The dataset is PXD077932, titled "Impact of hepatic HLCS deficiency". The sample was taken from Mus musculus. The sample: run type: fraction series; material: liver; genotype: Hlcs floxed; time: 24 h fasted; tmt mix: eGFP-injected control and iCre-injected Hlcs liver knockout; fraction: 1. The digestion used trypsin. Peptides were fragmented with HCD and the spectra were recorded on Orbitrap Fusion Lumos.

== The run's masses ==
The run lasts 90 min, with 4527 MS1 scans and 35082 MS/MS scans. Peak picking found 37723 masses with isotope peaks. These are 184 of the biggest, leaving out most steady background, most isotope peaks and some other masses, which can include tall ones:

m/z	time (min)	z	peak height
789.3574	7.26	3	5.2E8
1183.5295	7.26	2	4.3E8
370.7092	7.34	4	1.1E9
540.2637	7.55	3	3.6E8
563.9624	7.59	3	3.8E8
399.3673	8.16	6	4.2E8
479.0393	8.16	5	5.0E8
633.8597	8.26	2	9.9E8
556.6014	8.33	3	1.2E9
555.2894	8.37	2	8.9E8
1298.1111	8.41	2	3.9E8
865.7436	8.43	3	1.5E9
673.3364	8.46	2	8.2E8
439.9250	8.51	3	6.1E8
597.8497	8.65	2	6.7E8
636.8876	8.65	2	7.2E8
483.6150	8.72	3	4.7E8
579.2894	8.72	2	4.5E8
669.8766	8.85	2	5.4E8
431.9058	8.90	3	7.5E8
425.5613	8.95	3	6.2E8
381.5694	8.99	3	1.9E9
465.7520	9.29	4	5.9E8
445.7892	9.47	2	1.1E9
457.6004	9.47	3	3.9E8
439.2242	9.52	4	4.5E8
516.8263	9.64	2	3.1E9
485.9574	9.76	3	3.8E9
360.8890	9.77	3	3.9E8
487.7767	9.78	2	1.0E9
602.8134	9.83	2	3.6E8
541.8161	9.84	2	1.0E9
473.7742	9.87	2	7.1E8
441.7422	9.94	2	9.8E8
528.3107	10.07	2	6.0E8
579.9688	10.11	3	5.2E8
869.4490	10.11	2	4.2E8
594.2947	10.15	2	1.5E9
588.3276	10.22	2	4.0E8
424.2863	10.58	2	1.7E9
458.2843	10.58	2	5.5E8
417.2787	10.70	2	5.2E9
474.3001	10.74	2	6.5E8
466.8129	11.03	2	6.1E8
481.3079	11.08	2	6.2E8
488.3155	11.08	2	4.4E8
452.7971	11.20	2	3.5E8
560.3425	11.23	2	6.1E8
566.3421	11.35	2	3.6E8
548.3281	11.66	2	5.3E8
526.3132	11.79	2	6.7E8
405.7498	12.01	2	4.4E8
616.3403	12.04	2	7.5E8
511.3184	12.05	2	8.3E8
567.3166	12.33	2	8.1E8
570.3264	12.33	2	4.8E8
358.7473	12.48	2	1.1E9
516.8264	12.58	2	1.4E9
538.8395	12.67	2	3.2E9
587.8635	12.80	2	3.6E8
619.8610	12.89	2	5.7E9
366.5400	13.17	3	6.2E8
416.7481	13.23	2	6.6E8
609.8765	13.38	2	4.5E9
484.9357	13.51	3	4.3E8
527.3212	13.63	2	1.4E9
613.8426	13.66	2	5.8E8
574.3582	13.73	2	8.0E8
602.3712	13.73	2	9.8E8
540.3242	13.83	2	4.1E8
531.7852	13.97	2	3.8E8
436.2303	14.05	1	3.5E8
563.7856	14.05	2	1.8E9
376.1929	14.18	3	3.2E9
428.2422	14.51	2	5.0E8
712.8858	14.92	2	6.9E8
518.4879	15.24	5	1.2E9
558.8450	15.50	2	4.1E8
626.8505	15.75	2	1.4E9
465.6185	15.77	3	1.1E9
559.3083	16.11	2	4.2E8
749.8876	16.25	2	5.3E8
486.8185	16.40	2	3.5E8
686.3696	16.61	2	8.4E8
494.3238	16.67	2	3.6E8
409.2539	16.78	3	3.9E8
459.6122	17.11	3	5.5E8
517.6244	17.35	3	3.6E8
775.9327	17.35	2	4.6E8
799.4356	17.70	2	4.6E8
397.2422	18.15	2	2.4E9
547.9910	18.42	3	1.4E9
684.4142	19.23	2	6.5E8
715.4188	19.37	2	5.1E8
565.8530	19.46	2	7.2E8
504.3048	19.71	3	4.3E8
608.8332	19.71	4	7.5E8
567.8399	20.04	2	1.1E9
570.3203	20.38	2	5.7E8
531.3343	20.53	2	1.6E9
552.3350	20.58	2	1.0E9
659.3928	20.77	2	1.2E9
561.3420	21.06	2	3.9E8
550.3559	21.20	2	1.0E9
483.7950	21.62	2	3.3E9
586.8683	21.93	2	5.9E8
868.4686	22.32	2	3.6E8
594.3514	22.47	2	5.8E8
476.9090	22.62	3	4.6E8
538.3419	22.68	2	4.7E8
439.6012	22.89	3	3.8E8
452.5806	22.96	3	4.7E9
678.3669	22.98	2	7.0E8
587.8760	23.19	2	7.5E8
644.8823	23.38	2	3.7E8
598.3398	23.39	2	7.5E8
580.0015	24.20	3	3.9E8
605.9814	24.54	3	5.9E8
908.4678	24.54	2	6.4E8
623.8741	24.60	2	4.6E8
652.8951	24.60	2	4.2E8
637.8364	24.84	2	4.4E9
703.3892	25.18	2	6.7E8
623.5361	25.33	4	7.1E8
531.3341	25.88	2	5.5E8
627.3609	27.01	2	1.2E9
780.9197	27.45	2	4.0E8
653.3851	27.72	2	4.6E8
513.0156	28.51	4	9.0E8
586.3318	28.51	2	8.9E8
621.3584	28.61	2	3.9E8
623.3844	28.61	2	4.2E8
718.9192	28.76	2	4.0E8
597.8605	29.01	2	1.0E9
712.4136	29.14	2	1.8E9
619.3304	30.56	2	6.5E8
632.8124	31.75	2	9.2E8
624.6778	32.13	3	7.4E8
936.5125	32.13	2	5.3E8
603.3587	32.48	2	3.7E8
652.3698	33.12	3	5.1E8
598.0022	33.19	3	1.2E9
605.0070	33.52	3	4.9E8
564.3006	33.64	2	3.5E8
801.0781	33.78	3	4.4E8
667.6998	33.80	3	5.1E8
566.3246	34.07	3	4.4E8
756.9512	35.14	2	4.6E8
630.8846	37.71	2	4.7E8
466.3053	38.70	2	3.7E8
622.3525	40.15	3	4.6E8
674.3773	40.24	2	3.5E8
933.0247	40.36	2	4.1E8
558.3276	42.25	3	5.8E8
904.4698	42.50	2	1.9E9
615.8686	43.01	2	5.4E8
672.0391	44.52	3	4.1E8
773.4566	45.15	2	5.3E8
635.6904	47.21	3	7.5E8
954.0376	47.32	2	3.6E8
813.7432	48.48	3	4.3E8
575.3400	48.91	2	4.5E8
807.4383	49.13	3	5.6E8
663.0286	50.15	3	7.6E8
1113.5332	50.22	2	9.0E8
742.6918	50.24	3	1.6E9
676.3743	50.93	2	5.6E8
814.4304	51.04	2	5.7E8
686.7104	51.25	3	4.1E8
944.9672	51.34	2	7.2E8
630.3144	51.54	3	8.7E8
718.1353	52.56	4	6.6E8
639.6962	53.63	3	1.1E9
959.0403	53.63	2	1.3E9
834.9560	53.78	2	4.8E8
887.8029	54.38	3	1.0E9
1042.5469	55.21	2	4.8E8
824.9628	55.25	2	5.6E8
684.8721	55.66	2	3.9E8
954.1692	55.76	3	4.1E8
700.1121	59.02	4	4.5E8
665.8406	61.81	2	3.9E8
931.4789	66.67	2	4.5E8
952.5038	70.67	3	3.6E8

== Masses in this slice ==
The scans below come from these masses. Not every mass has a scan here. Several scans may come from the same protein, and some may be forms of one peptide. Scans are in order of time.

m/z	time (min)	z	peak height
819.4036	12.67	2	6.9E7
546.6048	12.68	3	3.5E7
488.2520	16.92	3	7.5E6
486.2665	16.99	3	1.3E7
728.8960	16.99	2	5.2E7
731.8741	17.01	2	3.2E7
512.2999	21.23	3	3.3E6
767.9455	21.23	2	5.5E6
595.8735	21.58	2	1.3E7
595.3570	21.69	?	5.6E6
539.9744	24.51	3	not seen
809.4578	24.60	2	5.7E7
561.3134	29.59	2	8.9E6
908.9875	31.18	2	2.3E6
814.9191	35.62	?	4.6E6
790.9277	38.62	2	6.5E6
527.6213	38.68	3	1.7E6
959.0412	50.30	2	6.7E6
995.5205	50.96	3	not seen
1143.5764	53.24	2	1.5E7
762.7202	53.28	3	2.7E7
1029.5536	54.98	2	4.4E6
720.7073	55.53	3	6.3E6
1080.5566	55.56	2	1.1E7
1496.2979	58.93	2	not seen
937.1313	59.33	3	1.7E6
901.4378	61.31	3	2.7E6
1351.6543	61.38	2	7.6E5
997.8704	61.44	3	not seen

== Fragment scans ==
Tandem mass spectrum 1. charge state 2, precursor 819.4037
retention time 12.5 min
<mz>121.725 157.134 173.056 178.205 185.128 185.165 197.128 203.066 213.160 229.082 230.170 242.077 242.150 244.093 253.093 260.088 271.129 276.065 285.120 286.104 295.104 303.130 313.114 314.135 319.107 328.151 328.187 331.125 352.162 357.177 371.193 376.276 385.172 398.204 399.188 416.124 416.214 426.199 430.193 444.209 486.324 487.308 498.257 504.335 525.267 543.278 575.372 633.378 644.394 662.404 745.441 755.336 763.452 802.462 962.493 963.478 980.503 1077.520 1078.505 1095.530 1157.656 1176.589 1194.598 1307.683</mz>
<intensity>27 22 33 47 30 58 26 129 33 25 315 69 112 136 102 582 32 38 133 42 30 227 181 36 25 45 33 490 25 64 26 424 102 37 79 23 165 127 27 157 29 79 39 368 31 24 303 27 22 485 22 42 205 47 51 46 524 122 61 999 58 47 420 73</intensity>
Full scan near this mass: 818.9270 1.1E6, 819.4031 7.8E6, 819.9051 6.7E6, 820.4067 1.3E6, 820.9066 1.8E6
Proposed sequence: SDGALVDC[Carbamidomethyl]GTSAQK[TMT6plex] - 99%
Source protein: Sepiapterin reductase (Spr, Q64105)
Fragment assignments: 376.276 y1+, 504.335 y2+, 575.372 y3+, 662.404 y4+, 763.452 y5+, 980.503 y7+, 1095.530 y8+, 1194.598 y9+, 1307.683 y10+, 203.066 b2+, 260.088 b3+, 331.125 b4+, 444.209 b5+, 543.278 b6+, 486.324 y2-H2O+, 487.308 y2-NH3+, 644.394 y4-H2O+, 745.441 y5-H2O+, 802.462 y6-H2O+, 962.493 y7-H2O+, 963.478 y7-NH3+, 1077.520 y8-H2O+, 1078.505 y8-NH3+, 1176.589 y9-H2O+, 242.077 b3-H2O+, 313.114 b4-H2O+, 426.199 b5-H2O+, 525.267 b6-H2O+, 303.130 a4+, 416.214 a5+, 157.134 int. AL-CO, 173.056 int. DG, 185.128 int. AL, 185.165 int. LV-CO, 213.160 int. LV, 242.150 int. GAL, 244.093 int. DGA, 276.065 int. DC[Carbamidomethyl], 319.107 int. C[Carbamidomethyl]GT, 328.187 int. LVD, 357.177 int. DGAL, 230.170 cleaved tag

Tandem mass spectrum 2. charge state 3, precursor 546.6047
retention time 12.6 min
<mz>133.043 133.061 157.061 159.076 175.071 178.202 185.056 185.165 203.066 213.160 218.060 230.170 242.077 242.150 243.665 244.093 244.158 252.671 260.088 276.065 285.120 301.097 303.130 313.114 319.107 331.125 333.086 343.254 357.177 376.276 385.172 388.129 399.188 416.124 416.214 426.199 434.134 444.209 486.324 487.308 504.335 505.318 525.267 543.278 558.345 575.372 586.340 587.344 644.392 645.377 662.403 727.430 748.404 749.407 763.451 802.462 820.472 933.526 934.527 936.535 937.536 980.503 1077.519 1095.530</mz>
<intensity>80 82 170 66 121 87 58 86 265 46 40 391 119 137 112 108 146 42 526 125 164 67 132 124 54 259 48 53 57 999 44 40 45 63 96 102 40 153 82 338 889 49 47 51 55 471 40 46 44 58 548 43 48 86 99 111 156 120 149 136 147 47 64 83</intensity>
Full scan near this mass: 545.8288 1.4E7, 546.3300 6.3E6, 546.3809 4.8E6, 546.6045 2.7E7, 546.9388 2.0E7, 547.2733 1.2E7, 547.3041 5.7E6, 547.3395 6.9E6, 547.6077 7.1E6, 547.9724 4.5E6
Same neutral mass as scan 1, in a different charge state and at about the same time. The peaks in common include scan 1's b6+, y1+, y2+, y3+, y4+, y5+, y7+ and y8+.
Proposed sequence: SDGALVDC[Carbamidomethyl]GTSAQK[TMT6plex] - 99%
Source protein: Sepiapterin reductase (Spr, Q64105)
Fragment assignments: 376.276 y1+, 504.335 y2+, 252.671 y2++, 575.372 y3+, 662.403 y4+, 763.451 y5+, 820.472 y6+, 980.503 y7+, 1095.530 y8+, 203.066 b2+, 260.088 b3+, 331.125 b4+, 444.209 b5+, 543.278 b6+, 486.324 y2-H2O+, 487.308 y2-NH3+, 244.158 y2-NH3++, 558.345 y3-NH3+, 644.392 y4-H2O+, 645.377 y4-NH3+, 802.462 y6-H2O+, 1077.519 y8-H2O+, 185.056 b2-H2O+, 242.077 b3-H2O+, 313.114 b4-H2O+, 426.199 b5-H2O+, 525.267 b6-H2O+, 175.071 a2+, 303.130 a4+, 416.214 a5+, 159.076 int. GT, 185.165 int. LV-CO, 213.160 int. LV, 218.060 int. C[Carbamidomethyl]G, 242.150 int. GAL, 244.093 int. DGA, 276.065 int. DC[Carbamidomethyl], 301.097 int. C[Carbamidomethyl]GT-H2O, 319.107 int. C[Carbamidomethyl]GT, 333.086 int. DC[Carbamidomethyl]G, 357.177 int. DGAL, 434.134 int. DC[Carbamidomethyl]GT, 133.043 imm(C(cam)), 230.170 cleaved tag

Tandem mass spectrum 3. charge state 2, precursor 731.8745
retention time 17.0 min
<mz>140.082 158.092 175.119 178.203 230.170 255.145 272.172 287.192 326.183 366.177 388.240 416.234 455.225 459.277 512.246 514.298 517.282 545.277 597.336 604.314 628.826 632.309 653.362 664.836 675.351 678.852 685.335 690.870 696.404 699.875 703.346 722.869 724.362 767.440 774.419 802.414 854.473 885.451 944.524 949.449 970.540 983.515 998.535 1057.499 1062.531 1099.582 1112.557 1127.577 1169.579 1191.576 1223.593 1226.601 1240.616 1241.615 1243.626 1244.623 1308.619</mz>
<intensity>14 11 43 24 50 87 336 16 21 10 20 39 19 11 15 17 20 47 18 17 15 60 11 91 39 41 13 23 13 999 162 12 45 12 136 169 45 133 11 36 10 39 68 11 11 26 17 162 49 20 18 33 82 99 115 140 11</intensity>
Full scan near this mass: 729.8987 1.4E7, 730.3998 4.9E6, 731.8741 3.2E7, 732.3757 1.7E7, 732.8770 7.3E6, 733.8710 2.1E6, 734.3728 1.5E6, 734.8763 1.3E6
Proposed sequence: [TMT6plex]-GEESAVM[Oxidation]LEPR - 99%
Source protein: Carboxypeptidase Q (Cpq, Q9WVJ3)
Fragment assignments: 175.119 y1+, 272.172 y2+, 514.298 y4+, 287.192 b1+, 416.234 b2+, 545.277 b3+, 632.309 b4+, 703.346 b5+, 802.414 b6+, 949.449 b7+, 1062.531 b8+, 1191.576 b9+, 158.092 y1-NH3+, 255.145 y2-NH3+, 597.336 y5-CH4SO+, 696.404 y6-CH4SO+, 767.440 y7-CH4SO+, 854.473 y8-CH4SO+, 983.515 y9-CH4SO+, 1112.557 y10-CH4SO+, 685.335 b5-H2O+, 885.451 b7-CH4SO+, 998.535 b8-CH4SO+, 1127.577 b9-CH4SO+, 388.240 a2+, 517.282 a3+, 604.314 a4+, 675.351 a5+, 774.419 a6+, 699.875 precursor-CH4SO++, 722.869 precursor-H2O++, 230.170 cleaved tag

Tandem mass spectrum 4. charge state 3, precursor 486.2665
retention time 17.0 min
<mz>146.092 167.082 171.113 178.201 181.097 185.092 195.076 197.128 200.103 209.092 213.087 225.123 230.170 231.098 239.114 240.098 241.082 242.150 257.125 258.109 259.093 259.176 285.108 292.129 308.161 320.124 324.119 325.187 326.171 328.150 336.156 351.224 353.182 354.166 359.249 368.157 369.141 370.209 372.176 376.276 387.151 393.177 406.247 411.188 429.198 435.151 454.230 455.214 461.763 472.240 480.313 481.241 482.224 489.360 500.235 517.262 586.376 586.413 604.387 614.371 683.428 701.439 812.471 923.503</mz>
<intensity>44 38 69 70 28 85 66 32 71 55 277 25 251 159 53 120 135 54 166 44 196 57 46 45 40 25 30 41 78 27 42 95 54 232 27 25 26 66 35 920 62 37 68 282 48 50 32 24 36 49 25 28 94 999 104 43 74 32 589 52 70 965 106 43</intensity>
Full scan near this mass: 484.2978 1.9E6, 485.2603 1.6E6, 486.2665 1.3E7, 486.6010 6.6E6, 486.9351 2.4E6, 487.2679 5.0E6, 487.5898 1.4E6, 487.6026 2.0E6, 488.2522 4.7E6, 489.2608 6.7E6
Proposed sequence: EELGAQQPDLK[TMT6plex] - 99%
Source protein: Sepiapterin reductase (Spr, Q64105)
Fragment assignments: 376.276 y1+, 489.360 y2+, 604.387 y3+, 701.439 y4+, 351.224 y4++, 259.093 b2+, 372.176 b3+, 429.198 b4+, 500.235 b5+, 359.249 y1-NH3+, 586.376 y3-H2O+, 683.428 y4-H2O+, 812.471 y5-NH3+, 406.247 y5-H2O++, 241.082 b2-H2O+, 354.166 b3-H2O+, 411.188 b4-H2O+, 482.224 b5-H2O+, 231.098 a2+, 472.240 a5+, 171.113 int. LG, 185.092 int. PD-CO, 200.103 int. AQ, 213.087 int. PD, 242.150 int. LGA, 257.125 int. QQ, 326.171 int. PDL, 370.209 int. LGAQ, 454.230 int. QPDL, 230.170 cleaved tag

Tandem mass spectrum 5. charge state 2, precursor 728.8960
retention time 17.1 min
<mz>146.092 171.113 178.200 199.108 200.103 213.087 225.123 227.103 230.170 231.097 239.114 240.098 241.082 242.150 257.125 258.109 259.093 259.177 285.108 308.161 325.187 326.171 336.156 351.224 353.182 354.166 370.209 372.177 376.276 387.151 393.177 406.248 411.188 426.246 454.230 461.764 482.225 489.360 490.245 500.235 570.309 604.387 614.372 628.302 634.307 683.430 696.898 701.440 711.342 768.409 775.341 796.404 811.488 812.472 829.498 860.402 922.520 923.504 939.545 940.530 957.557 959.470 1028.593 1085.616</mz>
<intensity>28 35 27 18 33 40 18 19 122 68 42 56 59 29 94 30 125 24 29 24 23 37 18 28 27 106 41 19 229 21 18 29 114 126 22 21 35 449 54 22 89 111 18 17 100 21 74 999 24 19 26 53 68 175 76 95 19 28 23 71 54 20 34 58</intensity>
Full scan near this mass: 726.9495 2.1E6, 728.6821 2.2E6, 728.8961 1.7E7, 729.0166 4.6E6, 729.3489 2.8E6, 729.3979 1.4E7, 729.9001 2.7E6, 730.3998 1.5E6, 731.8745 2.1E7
The same neutral mass as scan 4, at another charge and at about the same time. Recurring here: scan 4's b2+, b3+, b5+, y1+, y2+, y3+ and y4+.
Proposed sequence: EELGAQQPDLK[TMT6plex] - 99%
Source protein: Sepiapterin reductase (Spr, Q64105)
Fragment assignments: 376.276 y1+, 489.360 y2+, 604.387 y3+, 701.440 y4+, 829.498 y5+, 957.557 y6+, 1028.593 y7+, 1085.616 y8+, 259.093 b2+, 372.177 b3+, 500.235 b5+, 683.430 y4-H2O+, 811.488 y5-H2O+, 812.472 y5-NH3+, 406.248 y5-H2O++, 939.545 y6-H2O+, 940.530 y6-NH3+, 241.082 b2-H2O+, 354.166 b3-H2O+, 411.188 b4-H2O+, 482.225 b5-H2O+, 231.097 a2+, 171.113 int. LG, 200.103 int. AQ, 213.087 int. PD, 242.150 int. LGA, 257.125 int. QQ, 326.171 int. PDL, 370.209 int. LGAQ, 454.230 int. QPDL, 230.170 cleaved tag

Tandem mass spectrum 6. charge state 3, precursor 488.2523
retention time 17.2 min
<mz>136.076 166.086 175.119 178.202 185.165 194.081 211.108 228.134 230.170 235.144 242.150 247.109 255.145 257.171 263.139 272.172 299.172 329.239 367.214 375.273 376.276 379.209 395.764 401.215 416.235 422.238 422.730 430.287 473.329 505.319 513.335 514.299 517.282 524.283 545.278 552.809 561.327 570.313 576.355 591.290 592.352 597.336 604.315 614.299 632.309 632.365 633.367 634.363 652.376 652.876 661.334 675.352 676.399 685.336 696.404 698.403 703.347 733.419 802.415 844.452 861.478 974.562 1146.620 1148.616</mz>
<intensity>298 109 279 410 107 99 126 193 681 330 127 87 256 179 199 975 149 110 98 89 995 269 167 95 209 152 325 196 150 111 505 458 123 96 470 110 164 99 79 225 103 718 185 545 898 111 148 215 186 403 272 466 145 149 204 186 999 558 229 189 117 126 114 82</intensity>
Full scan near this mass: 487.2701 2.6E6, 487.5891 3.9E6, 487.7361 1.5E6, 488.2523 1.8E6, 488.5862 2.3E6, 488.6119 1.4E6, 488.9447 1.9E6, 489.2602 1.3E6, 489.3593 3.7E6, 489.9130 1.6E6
Same neutral mass as scan 3, at another charge and at about the same time. Recurring here: scan 3's b2+, b3+, b4+, b5+, b6+, y1+, y2+ and y4+.
Proposed sequence: [TMT6plex]-GEESAVM[Oxidation]LEPR - 99%
Source protein: Carboxypeptidase Q (Cpq, Q9WVJ3)
Fragment assignments: 175.119 y1+, 272.172 y2+, 401.215 y3+, 514.299 y4+, 661.334 y5+, 416.235 b2+, 545.278 b3+, 632.309 b4+, 703.347 b5+, 802.415 b6+, 255.145 y2-NH3+, 597.336 y5-CH4SO+, 696.404 y6-CH4SO+, 614.299 b4-H2O+, 685.336 b5-H2O+, 517.282 a3+, 604.315 a4+, 675.352 a5+, 230.170 cleaved tag

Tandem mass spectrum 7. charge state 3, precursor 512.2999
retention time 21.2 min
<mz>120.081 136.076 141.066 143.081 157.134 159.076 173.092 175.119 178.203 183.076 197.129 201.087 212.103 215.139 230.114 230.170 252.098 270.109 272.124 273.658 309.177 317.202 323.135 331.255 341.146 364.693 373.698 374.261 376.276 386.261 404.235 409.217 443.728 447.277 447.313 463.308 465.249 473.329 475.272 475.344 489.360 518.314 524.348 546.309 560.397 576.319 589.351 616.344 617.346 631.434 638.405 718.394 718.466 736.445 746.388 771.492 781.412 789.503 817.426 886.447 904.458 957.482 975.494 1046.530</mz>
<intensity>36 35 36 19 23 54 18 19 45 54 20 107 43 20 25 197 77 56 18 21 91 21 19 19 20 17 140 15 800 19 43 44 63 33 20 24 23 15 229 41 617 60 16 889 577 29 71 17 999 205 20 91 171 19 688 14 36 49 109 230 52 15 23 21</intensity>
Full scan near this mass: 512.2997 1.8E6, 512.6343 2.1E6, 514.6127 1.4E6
Proposed sequence: [TMT6plex]-SSAAAEASAALK[TMT6plex] - 99%
Source protein: Alanine aminotransferase 2 (Gpt2, Q8BGT5)
Fragment assignments: 376.276 y1+, 489.360 y2+, 560.397 y3+, 631.434 y4+, 718.466 y5+, 789.503 y6+, 317.202 b1+, 404.235 b2+, 475.272 b3+, 546.309 b4+, 617.346 b5+, 746.388 b6+, 817.426 b7+, 904.458 b8+, 975.494 b9+, 1046.530 b10+, 771.492 y6-H2O+, 886.447 b8-H2O+, 957.482 b9-H2O+, 447.277 a3+, 518.314 a4+, 589.351 a5+, 718.394 a6+, 141.066 int. SA-H2O, 143.081 int. AA, 159.076 int. SA, 173.092 int. AE-CO, 183.076 int. AE-H2O, 201.087 int. AE, 212.103 int. SAA-H2O, 230.114 int. SAA, 272.124 int. AAE, 230.170 cleaved tag

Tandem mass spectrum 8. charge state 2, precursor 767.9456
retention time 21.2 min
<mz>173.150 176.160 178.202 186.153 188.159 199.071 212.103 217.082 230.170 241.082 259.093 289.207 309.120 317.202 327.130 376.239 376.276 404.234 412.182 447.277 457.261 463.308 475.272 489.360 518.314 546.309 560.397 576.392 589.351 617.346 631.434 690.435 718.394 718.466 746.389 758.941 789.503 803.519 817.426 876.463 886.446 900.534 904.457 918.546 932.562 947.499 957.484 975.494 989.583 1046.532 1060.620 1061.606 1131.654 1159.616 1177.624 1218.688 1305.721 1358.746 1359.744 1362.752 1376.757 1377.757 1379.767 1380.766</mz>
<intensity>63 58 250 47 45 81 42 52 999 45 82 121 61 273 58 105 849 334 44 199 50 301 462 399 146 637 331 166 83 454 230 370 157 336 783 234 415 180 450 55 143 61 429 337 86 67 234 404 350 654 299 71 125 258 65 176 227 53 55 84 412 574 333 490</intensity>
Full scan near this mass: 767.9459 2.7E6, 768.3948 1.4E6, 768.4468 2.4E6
Same neutral mass as scan 7, in a different charge state and at about the same time. The peaks in common include that scan's b9+, b10+, y1+, y2+, y3+, y4+, y5+ and y6+.
Proposed sequence: [TMT6plex]-SSAAAEASAALK[TMT6plex] - 99%
Source protein: Alanine aminotransferase 2 (Gpt2, Q8BGT5)
Fragment assignments: 376.276 y1+, 489.360 y2+, 560.397 y3+, 631.434 y4+, 718.466 y5+, 789.503 y6+, 918.546 y7+, 989.583 y8+, 1060.620 y9+, 1131.654 y10+, 1218.688 y11+, 317.202 b1+, 404.234 b2+, 475.272 b3+, 546.309 b4+, 617.346 b5+, 746.389 b6+, 817.426 b7+, 904.457 b8+, 975.494 b9+, 1046.532 b10+, 1159.616 b11+, 900.534 y7-H2O+, 457.261 b3-H2O+, 886.446 b8-H2O+, 957.484 b9-H2O+, 289.207 a1+, 376.239 a2+, 447.277 a3+, 518.314 a4+, 589.351 a5+, 718.394 a6+, 876.463 a8+, 947.499 a9+, 758.941 precursor-H2O++, 230.170 cleaved tag

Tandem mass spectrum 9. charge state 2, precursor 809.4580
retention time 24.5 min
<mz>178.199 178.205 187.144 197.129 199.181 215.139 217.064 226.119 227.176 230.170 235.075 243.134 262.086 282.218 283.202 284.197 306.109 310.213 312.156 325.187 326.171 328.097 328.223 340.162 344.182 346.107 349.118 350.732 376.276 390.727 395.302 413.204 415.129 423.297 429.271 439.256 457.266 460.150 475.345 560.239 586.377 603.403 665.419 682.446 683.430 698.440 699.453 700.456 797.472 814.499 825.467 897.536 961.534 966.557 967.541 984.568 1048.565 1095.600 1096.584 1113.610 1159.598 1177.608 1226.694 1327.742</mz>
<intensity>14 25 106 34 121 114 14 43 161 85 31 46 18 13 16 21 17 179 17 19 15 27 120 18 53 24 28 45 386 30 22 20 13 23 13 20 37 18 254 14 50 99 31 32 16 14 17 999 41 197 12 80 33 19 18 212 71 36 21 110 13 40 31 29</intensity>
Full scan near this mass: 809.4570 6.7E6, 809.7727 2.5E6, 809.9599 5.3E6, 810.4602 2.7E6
Proposed sequence: ILTLESM[Oxidation]NPQVK[TMT6plex] - 99%
Source protein: Alanine aminotransferase 2 (Gpt2, Q8BGT5)
Fragment assignments: 376.276 y1+, 475.345 y2+, 603.403 y3+, 700.456 y4+, 814.499 y5+, 961.534 y6+, 1048.565 y7+, 1177.608 y8+, 227.176 b2+, 328.223 b3+, 586.377 y3-NH3+, 682.446 y4-H2O+, 683.430 y4-NH3+, 797.472 y5-NH3+, 897.536 y6-CH4SO+, 984.568 y7-CH4SO+, 1113.610 y8-CH4SO+, 1159.598 y8-H2O+, 1226.694 y9-CH4SO+, 1327.742 y10-CH4SO+, 310.213 b3-H2O+, 423.297 b4-H2O+, 199.181 a2+, 187.144 int. LT-CO, 197.129 int. LT-H2O, 215.139 int. LT, 217.064 int. SM[Oxidation]-H2O, 226.119 int. PQ, 235.075 int. SM[Oxidation], 243.134 int. LE, 262.086 int. M[Oxidation]N, 325.187 int. PQV, 326.171 int. TLE-H2O, 340.162 int. NPQ, 344.182 int. TLE, 349.118 int. SM[Oxidation]N, 457.266 int. LTLE, 230.170 cleaved tag

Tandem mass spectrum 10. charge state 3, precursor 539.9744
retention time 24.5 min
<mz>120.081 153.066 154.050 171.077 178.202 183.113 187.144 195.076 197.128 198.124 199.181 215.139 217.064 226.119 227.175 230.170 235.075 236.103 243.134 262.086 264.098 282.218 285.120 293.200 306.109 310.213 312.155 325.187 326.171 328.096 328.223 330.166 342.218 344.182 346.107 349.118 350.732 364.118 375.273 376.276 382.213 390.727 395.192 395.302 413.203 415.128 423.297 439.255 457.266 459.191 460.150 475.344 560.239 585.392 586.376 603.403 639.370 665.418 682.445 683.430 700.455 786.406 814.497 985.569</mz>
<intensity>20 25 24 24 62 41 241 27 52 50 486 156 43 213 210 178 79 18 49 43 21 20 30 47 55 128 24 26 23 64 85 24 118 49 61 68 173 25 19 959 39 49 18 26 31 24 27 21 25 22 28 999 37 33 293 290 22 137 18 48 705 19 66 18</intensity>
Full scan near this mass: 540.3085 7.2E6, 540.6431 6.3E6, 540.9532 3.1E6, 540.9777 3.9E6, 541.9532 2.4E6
Same neutral mass as scan 9, in a different charge state and at about the same time. Shared peaks include scan 9's b2+, b3+, y1+, y2+, y3+, y4+ and y5+.
Proposed sequence: ILTLESM[Oxidation]NPQVK[TMT6plex] - 99%
Source protein: Alanine aminotransferase 2 (Gpt2, Q8BGT5)
Fragment assignments: 376.276 y1+, 475.344 y2+, 603.403 y3+, 700.455 y4+, 350.732 y4++, 814.497 y5+, 227.175 b2+, 328.223 b3+, 585.392 y3-H2O+, 586.376 y3-NH3+, 682.445 y4-H2O+, 683.430 y4-NH3+, 342.218 y4-NH3++, 310.213 b3-H2O+, 423.297 b4-H2O+, 639.370 b6-H2O+, 786.406 b7-H2O+, 199.181 a2+, 187.144 int. LT-CO, 197.128 int. LT-H2O, 198.124 int. PQ-CO, 215.139 int. LT, 217.064 int. SM[Oxidation]-H2O, 226.119 int. PQ, 235.075 int. SM[Oxidation], 243.134 int. LE, 262.086 int. M[Oxidation]N, 312.155 int. LES-H2O, 325.187 int. PQV, 326.171 int. TLE-H2O, 330.166 int. LES, 344.182 int. TLE, 346.107 int. ESM[Oxidation]-H2O, 349.118 int. SM[Oxidation]N, 364.118 int. ESM[Oxidation], 457.266 int. LTLE, 230.170 cleaved tag

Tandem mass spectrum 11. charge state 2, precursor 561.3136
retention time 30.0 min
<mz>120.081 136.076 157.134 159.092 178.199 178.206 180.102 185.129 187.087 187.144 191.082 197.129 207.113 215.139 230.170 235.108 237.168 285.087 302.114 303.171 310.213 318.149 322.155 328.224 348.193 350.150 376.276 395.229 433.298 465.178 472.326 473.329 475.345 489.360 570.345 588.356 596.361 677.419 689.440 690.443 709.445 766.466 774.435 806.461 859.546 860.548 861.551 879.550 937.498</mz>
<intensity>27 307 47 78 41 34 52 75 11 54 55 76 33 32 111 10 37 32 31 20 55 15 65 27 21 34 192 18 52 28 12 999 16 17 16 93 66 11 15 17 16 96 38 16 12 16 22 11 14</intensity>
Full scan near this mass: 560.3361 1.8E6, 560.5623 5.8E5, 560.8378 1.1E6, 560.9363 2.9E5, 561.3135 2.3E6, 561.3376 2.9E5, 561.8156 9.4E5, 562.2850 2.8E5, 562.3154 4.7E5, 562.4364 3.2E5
Proposed sequence: IAYWDPK[TMT6plex] - 98%
Source protein: Alpha-tocopherol transfer protein (Ttpa, Q8BWP5)
Fragment assignments: 376.276 y1+, 473.329 y2+, 588.356 y3+, 774.435 y4+, 937.498 y5+, 185.129 b2+, 348.193 b3+, 570.345 y3-H2O+, 157.134 a2+, 207.113 int. AY-CO, 235.108 int. AY, 302.114 int. WD, 322.155 int. YW-CO, 350.150 int. YW, 465.178 int. YWD, 136.076 imm(Y), 159.092 imm(W), 230.170 cleaved tag

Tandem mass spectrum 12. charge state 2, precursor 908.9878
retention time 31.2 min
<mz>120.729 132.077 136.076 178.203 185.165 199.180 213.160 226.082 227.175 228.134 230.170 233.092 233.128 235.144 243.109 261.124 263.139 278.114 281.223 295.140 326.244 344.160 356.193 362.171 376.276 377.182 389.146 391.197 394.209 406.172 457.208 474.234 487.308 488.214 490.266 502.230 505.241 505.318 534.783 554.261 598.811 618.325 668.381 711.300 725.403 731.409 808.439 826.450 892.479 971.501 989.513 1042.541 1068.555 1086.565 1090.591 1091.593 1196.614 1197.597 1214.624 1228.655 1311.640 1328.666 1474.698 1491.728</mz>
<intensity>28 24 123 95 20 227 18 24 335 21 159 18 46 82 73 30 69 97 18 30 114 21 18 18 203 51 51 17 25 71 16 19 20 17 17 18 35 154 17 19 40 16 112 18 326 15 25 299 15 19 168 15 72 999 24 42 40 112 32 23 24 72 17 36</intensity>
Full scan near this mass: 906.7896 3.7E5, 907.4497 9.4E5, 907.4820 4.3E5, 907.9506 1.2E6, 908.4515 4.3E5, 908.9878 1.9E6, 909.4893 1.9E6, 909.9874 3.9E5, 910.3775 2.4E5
Proposed sequence: IIVYNQPYTGYEK[TMT6plex] - 99%
Source protein: Carboxypeptidase Q (Cpq, Q9WVJ3)
Fragment assignments: 376.276 y1+, 505.318 y2+, 668.381 y3+, 725.403 y4+, 826.450 y5+, 989.513 y6+, 1086.565 y7+, 1214.624 y8+, 1328.666 y9+, 1491.728 y10+, 227.175 b2+, 326.244 b3+, 731.409 b6+, 487.308 y2-H2O+, 808.439 y5-H2O+, 971.501 y6-H2O+, 1068.555 y7-H2O+, 534.783 y7-H2O++, 1196.614 y8-H2O+, 1197.597 y8-NH3+, 598.811 y8-H2O++, 1311.640 y9-NH3+, 1474.698 y10-NH3+, 199.180 a2+, 185.165 int. IV-CO, 213.160 int. IV, 233.128 int. PY-CO, 235.144 int. VY-CO, 243.109 int. NQ, 261.124 int. PY, 263.139 int. VY, 278.114 int. YN, 344.160 int. PYT-H2O, 362.171 int. PYT, 377.182 int. VYN, 406.172 int. YNQ, 490.266 int. IVYN, 505.241 int. VYNQ, 711.300 int. PYTGYE, 136.076 imm(Y), 230.170 cleaved tag

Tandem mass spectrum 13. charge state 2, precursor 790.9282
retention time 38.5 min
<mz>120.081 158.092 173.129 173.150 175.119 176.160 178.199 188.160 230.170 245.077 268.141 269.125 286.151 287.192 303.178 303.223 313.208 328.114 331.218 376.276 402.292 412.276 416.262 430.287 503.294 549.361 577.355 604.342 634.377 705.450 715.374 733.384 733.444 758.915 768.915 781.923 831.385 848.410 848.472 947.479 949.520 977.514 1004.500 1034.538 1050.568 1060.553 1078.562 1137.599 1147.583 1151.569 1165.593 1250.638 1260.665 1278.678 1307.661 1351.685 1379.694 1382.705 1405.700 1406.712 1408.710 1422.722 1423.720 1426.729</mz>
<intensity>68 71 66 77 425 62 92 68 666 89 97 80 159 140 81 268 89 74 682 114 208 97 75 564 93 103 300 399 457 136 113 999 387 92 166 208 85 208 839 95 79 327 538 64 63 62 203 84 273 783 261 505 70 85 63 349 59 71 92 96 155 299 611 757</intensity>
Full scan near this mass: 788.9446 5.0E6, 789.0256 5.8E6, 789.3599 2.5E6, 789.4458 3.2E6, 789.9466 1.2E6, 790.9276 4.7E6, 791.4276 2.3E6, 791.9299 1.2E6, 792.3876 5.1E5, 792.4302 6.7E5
Proposed sequence: [TMT6plex]-TVFGVDETSLQR - 99%
Source protein: Interferon-inducible GTPase 1 (Iigp1, Q9QZ85)
Fragment assignments: 175.119 y1+, 303.178 y2+, 416.262 y3+, 503.294 y4+, 604.342 y5+, 733.384 y6+, 848.410 y7+, 947.479 y8+, 1004.500 y9+, 1151.569 y10+, 1250.638 y11+, 331.218 b1+, 430.287 b2+, 577.355 b3+, 634.377 b4+, 733.444 b5+, 848.472 b6+, 977.514 b7+, 1078.562 b8+, 1165.593 b9+, 1278.678 b10+, 158.092 y1-NH3+, 286.151 y2-NH3+, 715.374 y6-H2O+, 831.385 y7-NH3+, 412.276 b2-H2O+, 1060.553 b8-H2O+, 1147.583 b9-H2O+, 1260.665 b10-H2O+, 303.223 a1+, 402.292 a2+, 549.361 a3+, 705.450 a5+, 949.520 a7+, 1050.568 a8+, 1137.599 a9+, 781.923 precursor-H2O++, 245.077 int. DE, 120.081 imm(F), 230.170 cleaved tag

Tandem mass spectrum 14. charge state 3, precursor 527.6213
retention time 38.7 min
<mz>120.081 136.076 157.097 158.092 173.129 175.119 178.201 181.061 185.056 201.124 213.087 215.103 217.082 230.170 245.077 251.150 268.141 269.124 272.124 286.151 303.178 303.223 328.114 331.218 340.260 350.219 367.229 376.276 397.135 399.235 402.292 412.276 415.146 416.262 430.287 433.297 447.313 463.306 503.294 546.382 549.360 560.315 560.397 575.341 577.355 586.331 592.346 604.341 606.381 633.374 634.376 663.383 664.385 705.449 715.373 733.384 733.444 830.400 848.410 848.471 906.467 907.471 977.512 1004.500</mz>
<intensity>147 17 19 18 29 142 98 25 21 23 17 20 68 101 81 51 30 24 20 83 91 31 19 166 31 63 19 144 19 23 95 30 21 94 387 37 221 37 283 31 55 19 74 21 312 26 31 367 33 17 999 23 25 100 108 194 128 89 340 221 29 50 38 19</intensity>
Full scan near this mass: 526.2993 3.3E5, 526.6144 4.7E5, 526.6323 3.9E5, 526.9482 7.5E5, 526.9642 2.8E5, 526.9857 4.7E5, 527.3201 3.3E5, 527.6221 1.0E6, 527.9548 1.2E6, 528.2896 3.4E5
The same neutral mass as scan 13, in a different charge state and at about the same time. The peaks in common include that scan's y1+, y2+, y3+, y4+, y5+, y6+, y7+ and y9+.
Proposed sequence: [TMT6plex]-TVFGVDETSLQR - 99%
Source protein: Interferon-inducible GTPase 1 (Iigp1, Q9QZ85)
Fragment assignments: 175.119 y1+, 303.178 y2+, 416.262 y3+, 503.294 y4+, 604.341 y5+, 733.384 y6+, 848.410 y7+, 1004.500 y9+, 331.218 b1+, 430.287 b2+, 577.355 b3+, 634.376 b4+, 733.444 b5+, 848.471 b6+, 977.512 b7+, 158.092 y1-NH3+, 286.151 y2-NH3+, 399.235 y3-NH3+, 586.331 y5-H2O+, 715.373 y6-H2O+, 830.400 y7-H2O+, 412.276 b2-H2O+, 303.223 a1+, 402.292 a2+, 549.360 a3+, 606.381 a4+, 705.449 a5+, 157.097 int. GV, 173.129 int. SL-CO, 201.124 int. SL, 215.103 int. VD, 217.082 int. DE-CO, 245.077 int. DE, 272.124 int. GVD, 120.081 imm(F), 230.170 cleaved tag

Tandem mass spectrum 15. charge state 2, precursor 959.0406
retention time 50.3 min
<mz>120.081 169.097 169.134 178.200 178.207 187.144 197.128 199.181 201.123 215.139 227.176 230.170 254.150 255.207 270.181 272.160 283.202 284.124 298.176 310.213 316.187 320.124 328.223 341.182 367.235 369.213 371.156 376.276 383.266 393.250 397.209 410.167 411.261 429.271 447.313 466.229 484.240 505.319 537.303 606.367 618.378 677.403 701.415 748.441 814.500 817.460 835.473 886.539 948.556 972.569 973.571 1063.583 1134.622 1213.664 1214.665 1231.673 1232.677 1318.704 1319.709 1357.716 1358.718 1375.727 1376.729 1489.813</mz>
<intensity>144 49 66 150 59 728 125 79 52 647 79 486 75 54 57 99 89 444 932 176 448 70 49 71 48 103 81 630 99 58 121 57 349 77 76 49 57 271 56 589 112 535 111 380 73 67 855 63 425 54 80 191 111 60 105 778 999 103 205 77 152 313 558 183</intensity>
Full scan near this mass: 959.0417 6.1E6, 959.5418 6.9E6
Proposed sequence: TLTLLGSPADISAATEK[TMT6plex] - 99%
Source protein: E3 ubiquitin-protein ligase DTX3L (Dtx3l, Q3UIR3)
Fragment assignments: 376.276 y1+, 505.319 y2+, 606.367 y3+, 677.403 y4+, 748.441 y5+, 835.473 y6+, 948.556 y7+, 1063.583 y8+, 1134.622 y9+, 1231.673 y10+, 1318.704 y11+, 1375.727 y12+, 215.139 b2+, 316.187 b3+, 429.271 b4+, 817.460 y6-H2O+, 1213.664 y10-H2O+, 1357.716 y12-H2O+, 197.128 b2-H2O+, 298.176 b3-H2O+, 411.261 b4-H2O+, 187.144 a2+, 169.097 int. PA, 199.181 int. LL-CO, 201.123 int. IS, 227.176 int. LL, 254.150 int. ISA-H2O, 272.160 int. ISA, 284.124 int. PAD, 310.213 int. LTL-H2O, 328.223 int. LTL, 371.156 int. SPAD, 397.209 int. PADI, 484.240 int. PADIS, 230.170 cleaved tag, 1232.677 y10+ iso1

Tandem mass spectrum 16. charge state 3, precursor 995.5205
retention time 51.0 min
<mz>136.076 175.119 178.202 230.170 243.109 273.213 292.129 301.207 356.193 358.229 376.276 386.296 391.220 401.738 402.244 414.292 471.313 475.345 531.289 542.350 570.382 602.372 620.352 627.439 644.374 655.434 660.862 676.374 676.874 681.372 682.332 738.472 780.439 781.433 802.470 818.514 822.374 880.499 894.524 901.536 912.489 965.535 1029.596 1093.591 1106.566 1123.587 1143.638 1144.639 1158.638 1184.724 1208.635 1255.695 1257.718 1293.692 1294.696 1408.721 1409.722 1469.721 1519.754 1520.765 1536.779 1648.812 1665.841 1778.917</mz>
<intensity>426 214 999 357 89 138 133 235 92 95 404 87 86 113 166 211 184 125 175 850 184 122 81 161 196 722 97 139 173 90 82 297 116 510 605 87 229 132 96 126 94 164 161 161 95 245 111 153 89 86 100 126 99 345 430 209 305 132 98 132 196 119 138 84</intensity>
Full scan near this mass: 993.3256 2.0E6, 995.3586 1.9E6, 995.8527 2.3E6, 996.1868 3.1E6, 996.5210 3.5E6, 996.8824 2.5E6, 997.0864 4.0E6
Proposed sequence: [TMT6plex]-AIQIM[Oxidation]YQNLQQDGLENVHLEQVR - 99%
Source protein: Carboxypeptidase Q (Cpq, Q9WVJ3)
Fragment assignments: 175.119 y1+, 402.244 y3+, 531.289 y4+, 644.374 y5+, 781.433 y6+, 391.220 y6++, 880.499 y7+, 1123.587 y9+, 1293.692 y11+, 1408.721 y12+, 1536.779 y13+, 301.207 b1+, 414.292 b2+, 542.350 b3+, 655.434 b4+, 802.470 b5+, 965.535 b6+, 1093.591 b7+, 1106.566 y9-NH3+, 1519.754 y13-NH3+, 738.472 b5-CH4SO+, 901.536 b6-CH4SO+, 1029.596 b7-CH4SO+, 1143.638 b8-CH4SO+, 273.213 a1+, 386.296 a2+, 627.439 a4+, 243.109 int. QN, 292.129 int. YQ, 356.193 int. QNL, 136.076 imm(Y), 230.170 cleaved tag, 1144.639 b8-CH4SO+ iso1, 1294.696 y11+ iso1, 1409.722 y12+ iso1, 1520.765 y13-NH3+ iso1

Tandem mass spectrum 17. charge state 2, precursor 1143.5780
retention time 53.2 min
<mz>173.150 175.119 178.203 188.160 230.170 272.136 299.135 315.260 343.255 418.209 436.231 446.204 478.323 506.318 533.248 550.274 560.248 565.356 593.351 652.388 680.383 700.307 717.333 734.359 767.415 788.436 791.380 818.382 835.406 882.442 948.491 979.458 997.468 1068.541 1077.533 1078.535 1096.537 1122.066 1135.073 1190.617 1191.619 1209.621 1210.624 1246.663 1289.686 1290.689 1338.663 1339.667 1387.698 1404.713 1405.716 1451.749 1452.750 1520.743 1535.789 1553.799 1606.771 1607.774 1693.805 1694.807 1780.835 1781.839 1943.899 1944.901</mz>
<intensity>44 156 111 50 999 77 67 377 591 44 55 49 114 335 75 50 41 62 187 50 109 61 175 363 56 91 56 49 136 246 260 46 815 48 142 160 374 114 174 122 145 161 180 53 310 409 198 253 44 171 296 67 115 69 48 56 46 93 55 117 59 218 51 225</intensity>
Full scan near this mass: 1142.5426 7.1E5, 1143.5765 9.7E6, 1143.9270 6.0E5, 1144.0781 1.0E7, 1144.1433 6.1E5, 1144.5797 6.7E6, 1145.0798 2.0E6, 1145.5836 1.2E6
Proposed sequence: [TMT6plex]-LYSSSDDVIELTPSNFNR - 99%
Source protein: Protein disulfide-isomerase A6 (Pdia6, Q922R8)
Fragment assignments: 175.119 y1+, 436.231 y3+, 550.274 y4+, 734.359 y6+, 835.406 y7+, 948.491 y8+, 1077.533 y9+, 1190.617 y10+, 1289.686 y11+, 1404.713 y12+, 1606.771 y14+, 1693.805 y15+, 1780.835 y16+, 1943.899 y17+, 343.255 b1+, 506.318 b2+, 593.351 b3+, 680.383 b4+, 767.415 b5+, 882.442 b6+, 997.468 b7+, 1096.537 b8+, 1209.621 b9+, 1338.663 b10+, 1451.749 b11+, 272.136 y2-NH3+, 533.248 y4-NH3+, 717.333 y6-NH3+, 818.382 y7-NH3+, 1387.698 y12-NH3+, 979.458 b7-H2O+, 1078.535 b8-H2O+, 1191.619 b9-H2O+, 315.260 a1+, 478.323 a2+, 565.356 a3+, 652.388 a4+, 1068.541 a8+, 1135.073 precursor-NH3++, 299.135 int. PSN, 446.204 int. PSNF, 560.248 int. PSNFN, 230.170 cleaved tag, 1210.624 b9+ iso1, 1290.689 y11+ iso1, 1339.667 b10+ iso1, 1452.750 b11+ iso1

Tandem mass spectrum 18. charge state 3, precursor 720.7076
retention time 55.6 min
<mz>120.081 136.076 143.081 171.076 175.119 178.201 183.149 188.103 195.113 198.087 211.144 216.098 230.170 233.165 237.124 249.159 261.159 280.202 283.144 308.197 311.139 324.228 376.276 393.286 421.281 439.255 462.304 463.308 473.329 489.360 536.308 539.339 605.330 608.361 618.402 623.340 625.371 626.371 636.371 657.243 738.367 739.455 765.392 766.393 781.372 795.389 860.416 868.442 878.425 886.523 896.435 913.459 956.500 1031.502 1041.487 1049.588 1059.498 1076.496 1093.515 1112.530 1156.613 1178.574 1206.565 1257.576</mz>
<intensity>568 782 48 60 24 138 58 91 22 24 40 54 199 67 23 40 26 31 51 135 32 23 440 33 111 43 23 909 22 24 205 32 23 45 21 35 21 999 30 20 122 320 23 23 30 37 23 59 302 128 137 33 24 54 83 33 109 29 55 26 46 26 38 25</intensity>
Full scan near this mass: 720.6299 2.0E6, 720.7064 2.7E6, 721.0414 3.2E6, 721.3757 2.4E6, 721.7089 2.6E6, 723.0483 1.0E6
Proposed sequence: NTPPILDSDGTYFLYSK[TMT6plex] - 99%
Source protein: Ig gamma-3 chain C region (P03987)
Fragment assignments: 376.276 y1+, 463.308 y2+, 626.371 y3+, 739.455 y4+, 886.523 y5+, 1049.588 y6+, 216.098 b2+, 636.371 b6+, 608.361 y3-H2O+, 198.087 b2-H2O+, 1093.515 b11-H2O+, 188.103 a2+, 183.149 int. PI-CO, 195.113 int. PP, 211.144 int. PI, 233.165 int. FL-CO, 261.159 int. FL, 283.144 int. YF-CO, 308.197 int. PPI, 311.139 int. YF, 324.228 int. PIL, 421.281 int. PPIL, 439.255 int. PILD, 536.308 int. PPILD, 623.340 int. PPILDS, 120.081 imm(F), 136.076 imm(Y), 230.170 cleaved tag

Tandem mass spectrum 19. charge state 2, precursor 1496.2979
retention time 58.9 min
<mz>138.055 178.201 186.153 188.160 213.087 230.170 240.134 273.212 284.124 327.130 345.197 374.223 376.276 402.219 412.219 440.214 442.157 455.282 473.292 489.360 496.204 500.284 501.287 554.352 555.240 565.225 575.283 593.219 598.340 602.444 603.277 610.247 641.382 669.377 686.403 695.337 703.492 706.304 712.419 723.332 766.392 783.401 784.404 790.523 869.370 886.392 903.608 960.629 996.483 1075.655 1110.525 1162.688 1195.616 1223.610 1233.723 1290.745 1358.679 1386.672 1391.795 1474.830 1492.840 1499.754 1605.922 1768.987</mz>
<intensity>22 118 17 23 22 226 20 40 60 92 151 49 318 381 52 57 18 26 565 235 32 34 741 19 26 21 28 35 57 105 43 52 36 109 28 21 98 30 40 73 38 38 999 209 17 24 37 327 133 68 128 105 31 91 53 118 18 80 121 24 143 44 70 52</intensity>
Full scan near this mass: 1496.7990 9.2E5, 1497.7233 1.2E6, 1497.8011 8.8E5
Proposed sequence: [TMT6plex]-DGVPADPDNIYLTTGASDGISTILK[TMT6plex] - 99%
Source protein: Alanine aminotransferase 2 (Gpt2, Q8BGT5)
Fragment assignments: 376.276 y1+, 489.360 y2+, 602.444 y3+, 703.492 y4+, 790.523 y5+, 903.608 y6+, 960.629 y7+, 1075.655 y8+, 1162.688 y9+, 1233.723 y10+, 1290.745 y11+, 1391.795 y12+, 1492.840 y13+, 1605.922 y14+, 1768.987 y15+, 345.197 b1+, 402.219 b2+, 501.287 b3+, 598.340 b4+, 669.377 b5+, 784.404 b6+, 996.483 b8+, 1110.525 b9+, 1223.610 b10+, 1386.672 b11+, 1499.754 b12+, 1474.830 y13-H2O+, 766.392 b6-H2O+, 374.223 a2+, 473.292 a3+, 641.382 a5+, 1195.616 a10+, 1358.679 a11+, 213.087 int. DP, 284.124 int. PAD, 327.130 int. PDN, 440.214 int. PDNI, 442.157 int. DPDN, 496.204 int. PADPD, 603.277 int. PDNIY, 610.247 int. PADPDN, 230.170 cleaved tag

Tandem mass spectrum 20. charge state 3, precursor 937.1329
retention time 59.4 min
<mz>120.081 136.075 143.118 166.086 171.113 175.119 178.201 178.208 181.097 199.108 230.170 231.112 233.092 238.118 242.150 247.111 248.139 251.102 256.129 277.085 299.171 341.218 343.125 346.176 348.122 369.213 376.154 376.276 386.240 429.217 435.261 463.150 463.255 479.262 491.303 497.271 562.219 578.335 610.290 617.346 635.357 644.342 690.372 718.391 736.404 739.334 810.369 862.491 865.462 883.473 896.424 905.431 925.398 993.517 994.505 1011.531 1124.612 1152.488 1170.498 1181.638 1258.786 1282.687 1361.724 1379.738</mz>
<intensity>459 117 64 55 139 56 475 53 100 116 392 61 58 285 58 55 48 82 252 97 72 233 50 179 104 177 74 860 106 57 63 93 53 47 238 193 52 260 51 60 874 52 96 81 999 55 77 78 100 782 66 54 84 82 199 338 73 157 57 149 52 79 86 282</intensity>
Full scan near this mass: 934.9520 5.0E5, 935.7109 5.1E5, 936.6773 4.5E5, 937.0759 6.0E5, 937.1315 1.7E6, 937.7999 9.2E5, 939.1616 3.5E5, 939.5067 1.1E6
Proposed sequence: YSLVM[Oxidation]EADSGTFLPTGLQFTGSDK[TMT6plex] - 99%
Source protein: Carboxypeptidase Q (Cpq, Q9WVJ3)
Fragment assignments: 376.276 y1+, 491.303 y2+, 578.335 y3+, 635.357 y4+, 736.404 y5+, 883.473 y6+, 1011.531 y7+, 1124.612 y8+, 1181.638 y9+, 1282.687 y10+, 1379.738 y11+, 690.372 y11++, 251.102 b2+, 463.255 b4+, 610.290 b5+, 739.334 b6+, 810.369 b7+, 925.398 b8+, 1170.498 b11+, 617.346 y4-H2O+, 718.391 y5-H2O+, 865.462 y6-H2O+, 993.517 y7-H2O+, 994.505 y7-NH3+, 1361.724 y11-H2O+, 233.092 b2-H2O+, 346.176 b3-H2O+, 1152.488 b11-H2O+, 435.261 a4+, 143.118 int. GL-CO, 171.113 int. GL, 181.097 int. PT-H2O, 199.108 int. PT, 238.118 int. PTG-H2O, 242.150 int. LQ, 247.111 int. VM[Oxidation], 256.129 int. PTG, 277.085 int. M[Oxidation]E, 299.171 int. GLQ, 348.122 int. M[Oxidation]EA, 369.213 int. LPTG, 376.154 int. VM[Oxidation]E, 463.150 int. M[Oxidation]EAD, 497.271 int. PTGLQ, 644.342 int. PTGLQF, 120.081 imm(F), 136.075 imm(Y), 230.170 cleaved tag

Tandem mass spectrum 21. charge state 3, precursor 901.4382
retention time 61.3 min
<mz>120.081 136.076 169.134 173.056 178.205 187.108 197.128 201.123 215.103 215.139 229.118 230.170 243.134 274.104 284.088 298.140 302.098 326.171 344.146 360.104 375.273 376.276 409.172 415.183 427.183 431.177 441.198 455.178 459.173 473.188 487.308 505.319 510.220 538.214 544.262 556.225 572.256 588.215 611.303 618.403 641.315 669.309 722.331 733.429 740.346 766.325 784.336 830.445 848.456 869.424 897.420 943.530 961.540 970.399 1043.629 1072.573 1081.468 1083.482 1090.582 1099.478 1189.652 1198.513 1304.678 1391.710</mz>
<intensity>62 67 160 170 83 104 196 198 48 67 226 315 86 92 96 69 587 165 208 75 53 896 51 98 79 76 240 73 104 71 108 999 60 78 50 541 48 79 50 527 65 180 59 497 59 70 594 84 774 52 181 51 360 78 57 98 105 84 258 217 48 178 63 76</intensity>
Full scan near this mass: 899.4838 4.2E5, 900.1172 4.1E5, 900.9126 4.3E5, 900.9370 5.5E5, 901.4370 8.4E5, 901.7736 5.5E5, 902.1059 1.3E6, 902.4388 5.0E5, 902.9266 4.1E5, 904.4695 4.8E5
Proposed sequence: DGELPVEDDIDLSDVELDDLEK[TMT6plex] - 99%
Source protein: Protein disulfide-isomerase A6 (Pdia6, Q922R8)
Fragment assignments: 376.276 y1+, 505.319 y2+, 618.403 y3+, 733.429 y4+, 848.456 y5+, 961.540 y6+, 1090.582 y7+, 1189.652 y8+, 1304.678 y9+, 1391.710 y10+, 173.056 b2+, 302.098 b3+, 415.183 b4+, 611.303 b6+, 740.346 b7+, 970.399 b9+, 1083.482 b10+, 1198.513 b11+, 487.308 y2-H2O+, 830.445 y5-H2O+, 943.530 y6-H2O+, 1072.573 y7-H2O+, 284.088 b3-H2O+, 722.331 b7-H2O+, 274.104 a3+, 169.134 int. PV-CO, 187.108 int. DV-CO, 197.128 int. PV, 201.123 int. LS, 215.103 int. DV, 215.139 int. EL-CO, 229.118 int. VE, 243.134 int. EL, 326.171 int. PVE, 344.146 int. VED, 360.104 int. EDD, 431.177 int. DLSD, 441.198 int. PVED, 459.173 int. VEDD, 473.188 int. EDDI, 556.225 int. PVEDD, 669.309 int. PVEDDI, 230.170 cleaved tag

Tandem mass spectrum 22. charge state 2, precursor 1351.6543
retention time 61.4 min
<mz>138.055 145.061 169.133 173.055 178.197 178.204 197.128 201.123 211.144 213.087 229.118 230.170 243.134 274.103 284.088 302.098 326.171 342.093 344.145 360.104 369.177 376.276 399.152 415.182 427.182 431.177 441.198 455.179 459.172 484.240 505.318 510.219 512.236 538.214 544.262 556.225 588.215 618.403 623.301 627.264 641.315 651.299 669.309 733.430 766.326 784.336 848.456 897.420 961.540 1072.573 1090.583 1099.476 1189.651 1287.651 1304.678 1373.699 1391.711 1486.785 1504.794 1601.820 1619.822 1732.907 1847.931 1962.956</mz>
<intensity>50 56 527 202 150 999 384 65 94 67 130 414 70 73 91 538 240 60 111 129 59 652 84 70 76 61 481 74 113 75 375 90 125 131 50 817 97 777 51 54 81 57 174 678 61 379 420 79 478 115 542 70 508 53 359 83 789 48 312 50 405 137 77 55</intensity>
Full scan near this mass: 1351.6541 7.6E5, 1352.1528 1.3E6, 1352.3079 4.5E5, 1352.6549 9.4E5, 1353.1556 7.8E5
Same neutral mass as scan 21, in a different charge state and at about the same time. Recurring here: scan 21's y3+, y4+, y5+, y6+, y7+, y8+, y9+ and y10+.
Proposed sequence: DGELPVEDDIDLSDVELDDLEK[TMT6plex] - 99%
Source protein: Protein disulfide-isomerase A6 (Pdia6, Q922R8)
Fragment assignments: 376.276 y1+, 505.318 y2+, 618.403 y3+, 733.430 y4+, 848.456 y5+, 961.540 y6+, 1090.583 y7+, 1189.651 y8+, 1304.678 y9+, 1391.711 y10+, 1504.794 y11+, 1619.822 y12+, 1732.907 y13+, 1847.931 y14+, 1962.956 y15+, 173.055 b2+, 302.098 b3+, 415.182 b4+, 512.236 b5+, 1072.573 y7-H2O+, 1287.651 y9-NH3+, 1373.699 y10-H2O+, 1486.785 y11-H2O+, 1601.820 y12-H2O+, 284.088 b3-H2O+, 145.061 a2+, 274.103 a3+, 484.240 a5+, 169.133 int. PV-CO, 197.128 int. PV, 201.123 int. LS, 211.144 int. LP, 229.118 int. VE, 243.134 int. EL, 326.171 int. PVE, 342.093 int. EDD-H2O, 344.145 int. VED, 360.104 int. EDD, 431.177 int. DLSD, 441.198 int. PVED, 459.172 int. VEDD, 556.225 int. PVEDD, 669.309 int. PVEDDI, 230.170 cleaved tag

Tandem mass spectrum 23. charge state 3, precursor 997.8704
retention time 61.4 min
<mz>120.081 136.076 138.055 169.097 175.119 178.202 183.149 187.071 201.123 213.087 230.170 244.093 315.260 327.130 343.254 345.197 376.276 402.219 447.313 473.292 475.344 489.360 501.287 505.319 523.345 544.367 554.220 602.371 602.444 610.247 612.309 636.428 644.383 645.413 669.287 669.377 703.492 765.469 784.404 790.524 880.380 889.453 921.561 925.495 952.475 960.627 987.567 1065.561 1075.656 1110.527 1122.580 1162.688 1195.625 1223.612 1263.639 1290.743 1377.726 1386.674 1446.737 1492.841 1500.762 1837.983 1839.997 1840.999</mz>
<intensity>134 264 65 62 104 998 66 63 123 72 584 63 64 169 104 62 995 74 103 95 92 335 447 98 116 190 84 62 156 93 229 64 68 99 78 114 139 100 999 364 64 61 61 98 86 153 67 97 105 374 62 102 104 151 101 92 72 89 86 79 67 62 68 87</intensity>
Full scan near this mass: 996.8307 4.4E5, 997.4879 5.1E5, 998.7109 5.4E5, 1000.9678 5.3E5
The same neutral mass as scan 19, in a different charge state, but 3 min later. The peaks in common include that scan's y3+, y4+, y5+, y7+, y8+, y9+, y11+ and y13+.
Proposed sequence: [TMT6plex]-DGVPADPDNIYLTTGASDGISTILK[TMT6plex] - 99%
Source protein: Alanine aminotransferase 2 (Gpt2, Q8BGT5)
Fragment assignments: 376.276 y1+, 489.360 y2+, 602.444 y3+, 703.492 y4+, 790.524 y5+, 960.627 y7+, 1075.656 y8+, 1162.688 y9+, 1290.743 y11+, 1492.841 y13+, 345.197 b1+, 402.219 b2+, 501.287 b3+, 669.377 b5+, 784.404 b6+, 1110.527 b9+, 1223.612 b10+, 1386.674 b11+, 473.292 a3+, 169.097 int. PA, 187.071 int. AD, 201.123 int. IS, 213.087 int. DP, 327.130 int. PDN, 610.247 int. PADPDN, 136.076 imm(Y), 230.170 cleaved tag

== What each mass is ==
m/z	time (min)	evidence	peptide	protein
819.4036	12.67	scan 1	SDGALVDC[Carbamidomethyl]GTSAQK[TMT6plex]	Spr
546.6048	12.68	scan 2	SDGALVDC[Carbamidomethyl]GTSAQK[TMT6plex]	Spr
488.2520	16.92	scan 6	[TMT6plex]-GEESAVM[Oxidation]LEPR	Cpq
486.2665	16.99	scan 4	EELGAQQPDLK[TMT6plex]	Spr
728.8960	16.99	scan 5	EELGAQQPDLK[TMT6plex]	Spr
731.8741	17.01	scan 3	[TMT6plex]-GEESAVM[Oxidation]LEPR	Cpq
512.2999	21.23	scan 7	[TMT6plex]-SSAAAEASAALK[TMT6plex]	Gpt2
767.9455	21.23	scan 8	[TMT6plex]-SSAAAEASAALK[TMT6plex]	Gpt2
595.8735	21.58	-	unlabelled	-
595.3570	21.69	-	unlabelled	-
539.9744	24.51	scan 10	ILTLESM[Oxidation]NPQVK[TMT6plex]	Gpt2
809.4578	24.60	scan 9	ILTLESM[Oxidation]NPQVK[TMT6plex]	Gpt2
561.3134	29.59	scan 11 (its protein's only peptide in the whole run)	IAYWDPK[TMT6plex]	Ttpa (rests on one peptide)
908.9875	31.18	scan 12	IIVYNQPYTGYEK[TMT6plex]	Cpq
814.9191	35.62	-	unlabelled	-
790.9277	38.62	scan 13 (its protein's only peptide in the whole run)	[TMT6plex]-TVFGVDETSLQR	Iigp1 (rests on one peptide)
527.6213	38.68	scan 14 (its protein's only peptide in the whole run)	[TMT6plex]-TVFGVDETSLQR	Iigp1 (rests on one peptide)
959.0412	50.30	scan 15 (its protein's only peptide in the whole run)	TLTLLGSPADISAATEK[TMT6plex]	Dtx3l (rests on one peptide)
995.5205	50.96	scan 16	[TMT6plex]-AIQIM[Oxidation]YQNLQQDGLENVHLEQVR	Cpq
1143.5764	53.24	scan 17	[TMT6plex]-LYSSSDDVIELTPSNFNR	Pdia6
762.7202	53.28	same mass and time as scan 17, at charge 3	[TMT6plex]-LYSSSDDVIELTPSNFNR	Pdia6
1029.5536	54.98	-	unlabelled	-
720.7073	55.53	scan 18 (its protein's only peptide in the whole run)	NTPPILDSDGTYFLYSK[TMT6plex]	Ig gamma-3 chain C region (P03987) (rests on one peptide)
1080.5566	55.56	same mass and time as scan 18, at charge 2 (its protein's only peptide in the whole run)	NTPPILDSDGTYFLYSK[TMT6plex]	Ig gamma-3 chain C region (P03987) (rests on one peptide)
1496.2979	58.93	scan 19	[TMT6plex]-DGVPADPDNIYLTTGASDGISTILK[TMT6plex]	Gpt2
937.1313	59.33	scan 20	YSLVM[Oxidation]EADSGTFLPTGLQFTGSDK[TMT6plex]	Cpq
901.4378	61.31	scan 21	DGELPVEDDIDLSDVELDDLEK[TMT6plex]	Pdia6
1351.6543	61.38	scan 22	DGELPVEDDIDLSDVELDDLEK[TMT6plex]	Pdia6
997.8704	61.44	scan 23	[TMT6plex]-DGVPADPDNIYLTTGASDGISTILK[TMT6plex]	Gpt2

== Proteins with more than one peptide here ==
- Scans 1, 2, 4 and 5: 2 peptides of Sepiapterin reductase (Spr, Q64105). These scans cover residues 53-63 and 228-241 of its 261 residues.
- Scans 3, 6, 12, 16 and 20: 4 peptides of Carboxypeptidase Q (Cpq, Q9WVJ3). These scans cover residues 85-107, 114-124, 168-180 and 355-378 of its 470 residues.
- Scans 7, 8, 9, 10, 19 and 23: 3 peptides of Alanine aminotransferase 2 (Gpt2, Q8BGT5). These scans cover residues 25-36, 47-58 and 171-195 of its 522 residues.
- Scans 17, 21 and 22: 2 peptides of Protein disulfide-isomerase A6 (Pdia6, Q922R8). These scans cover residues 20-37 and 416-437 of its 440 residues.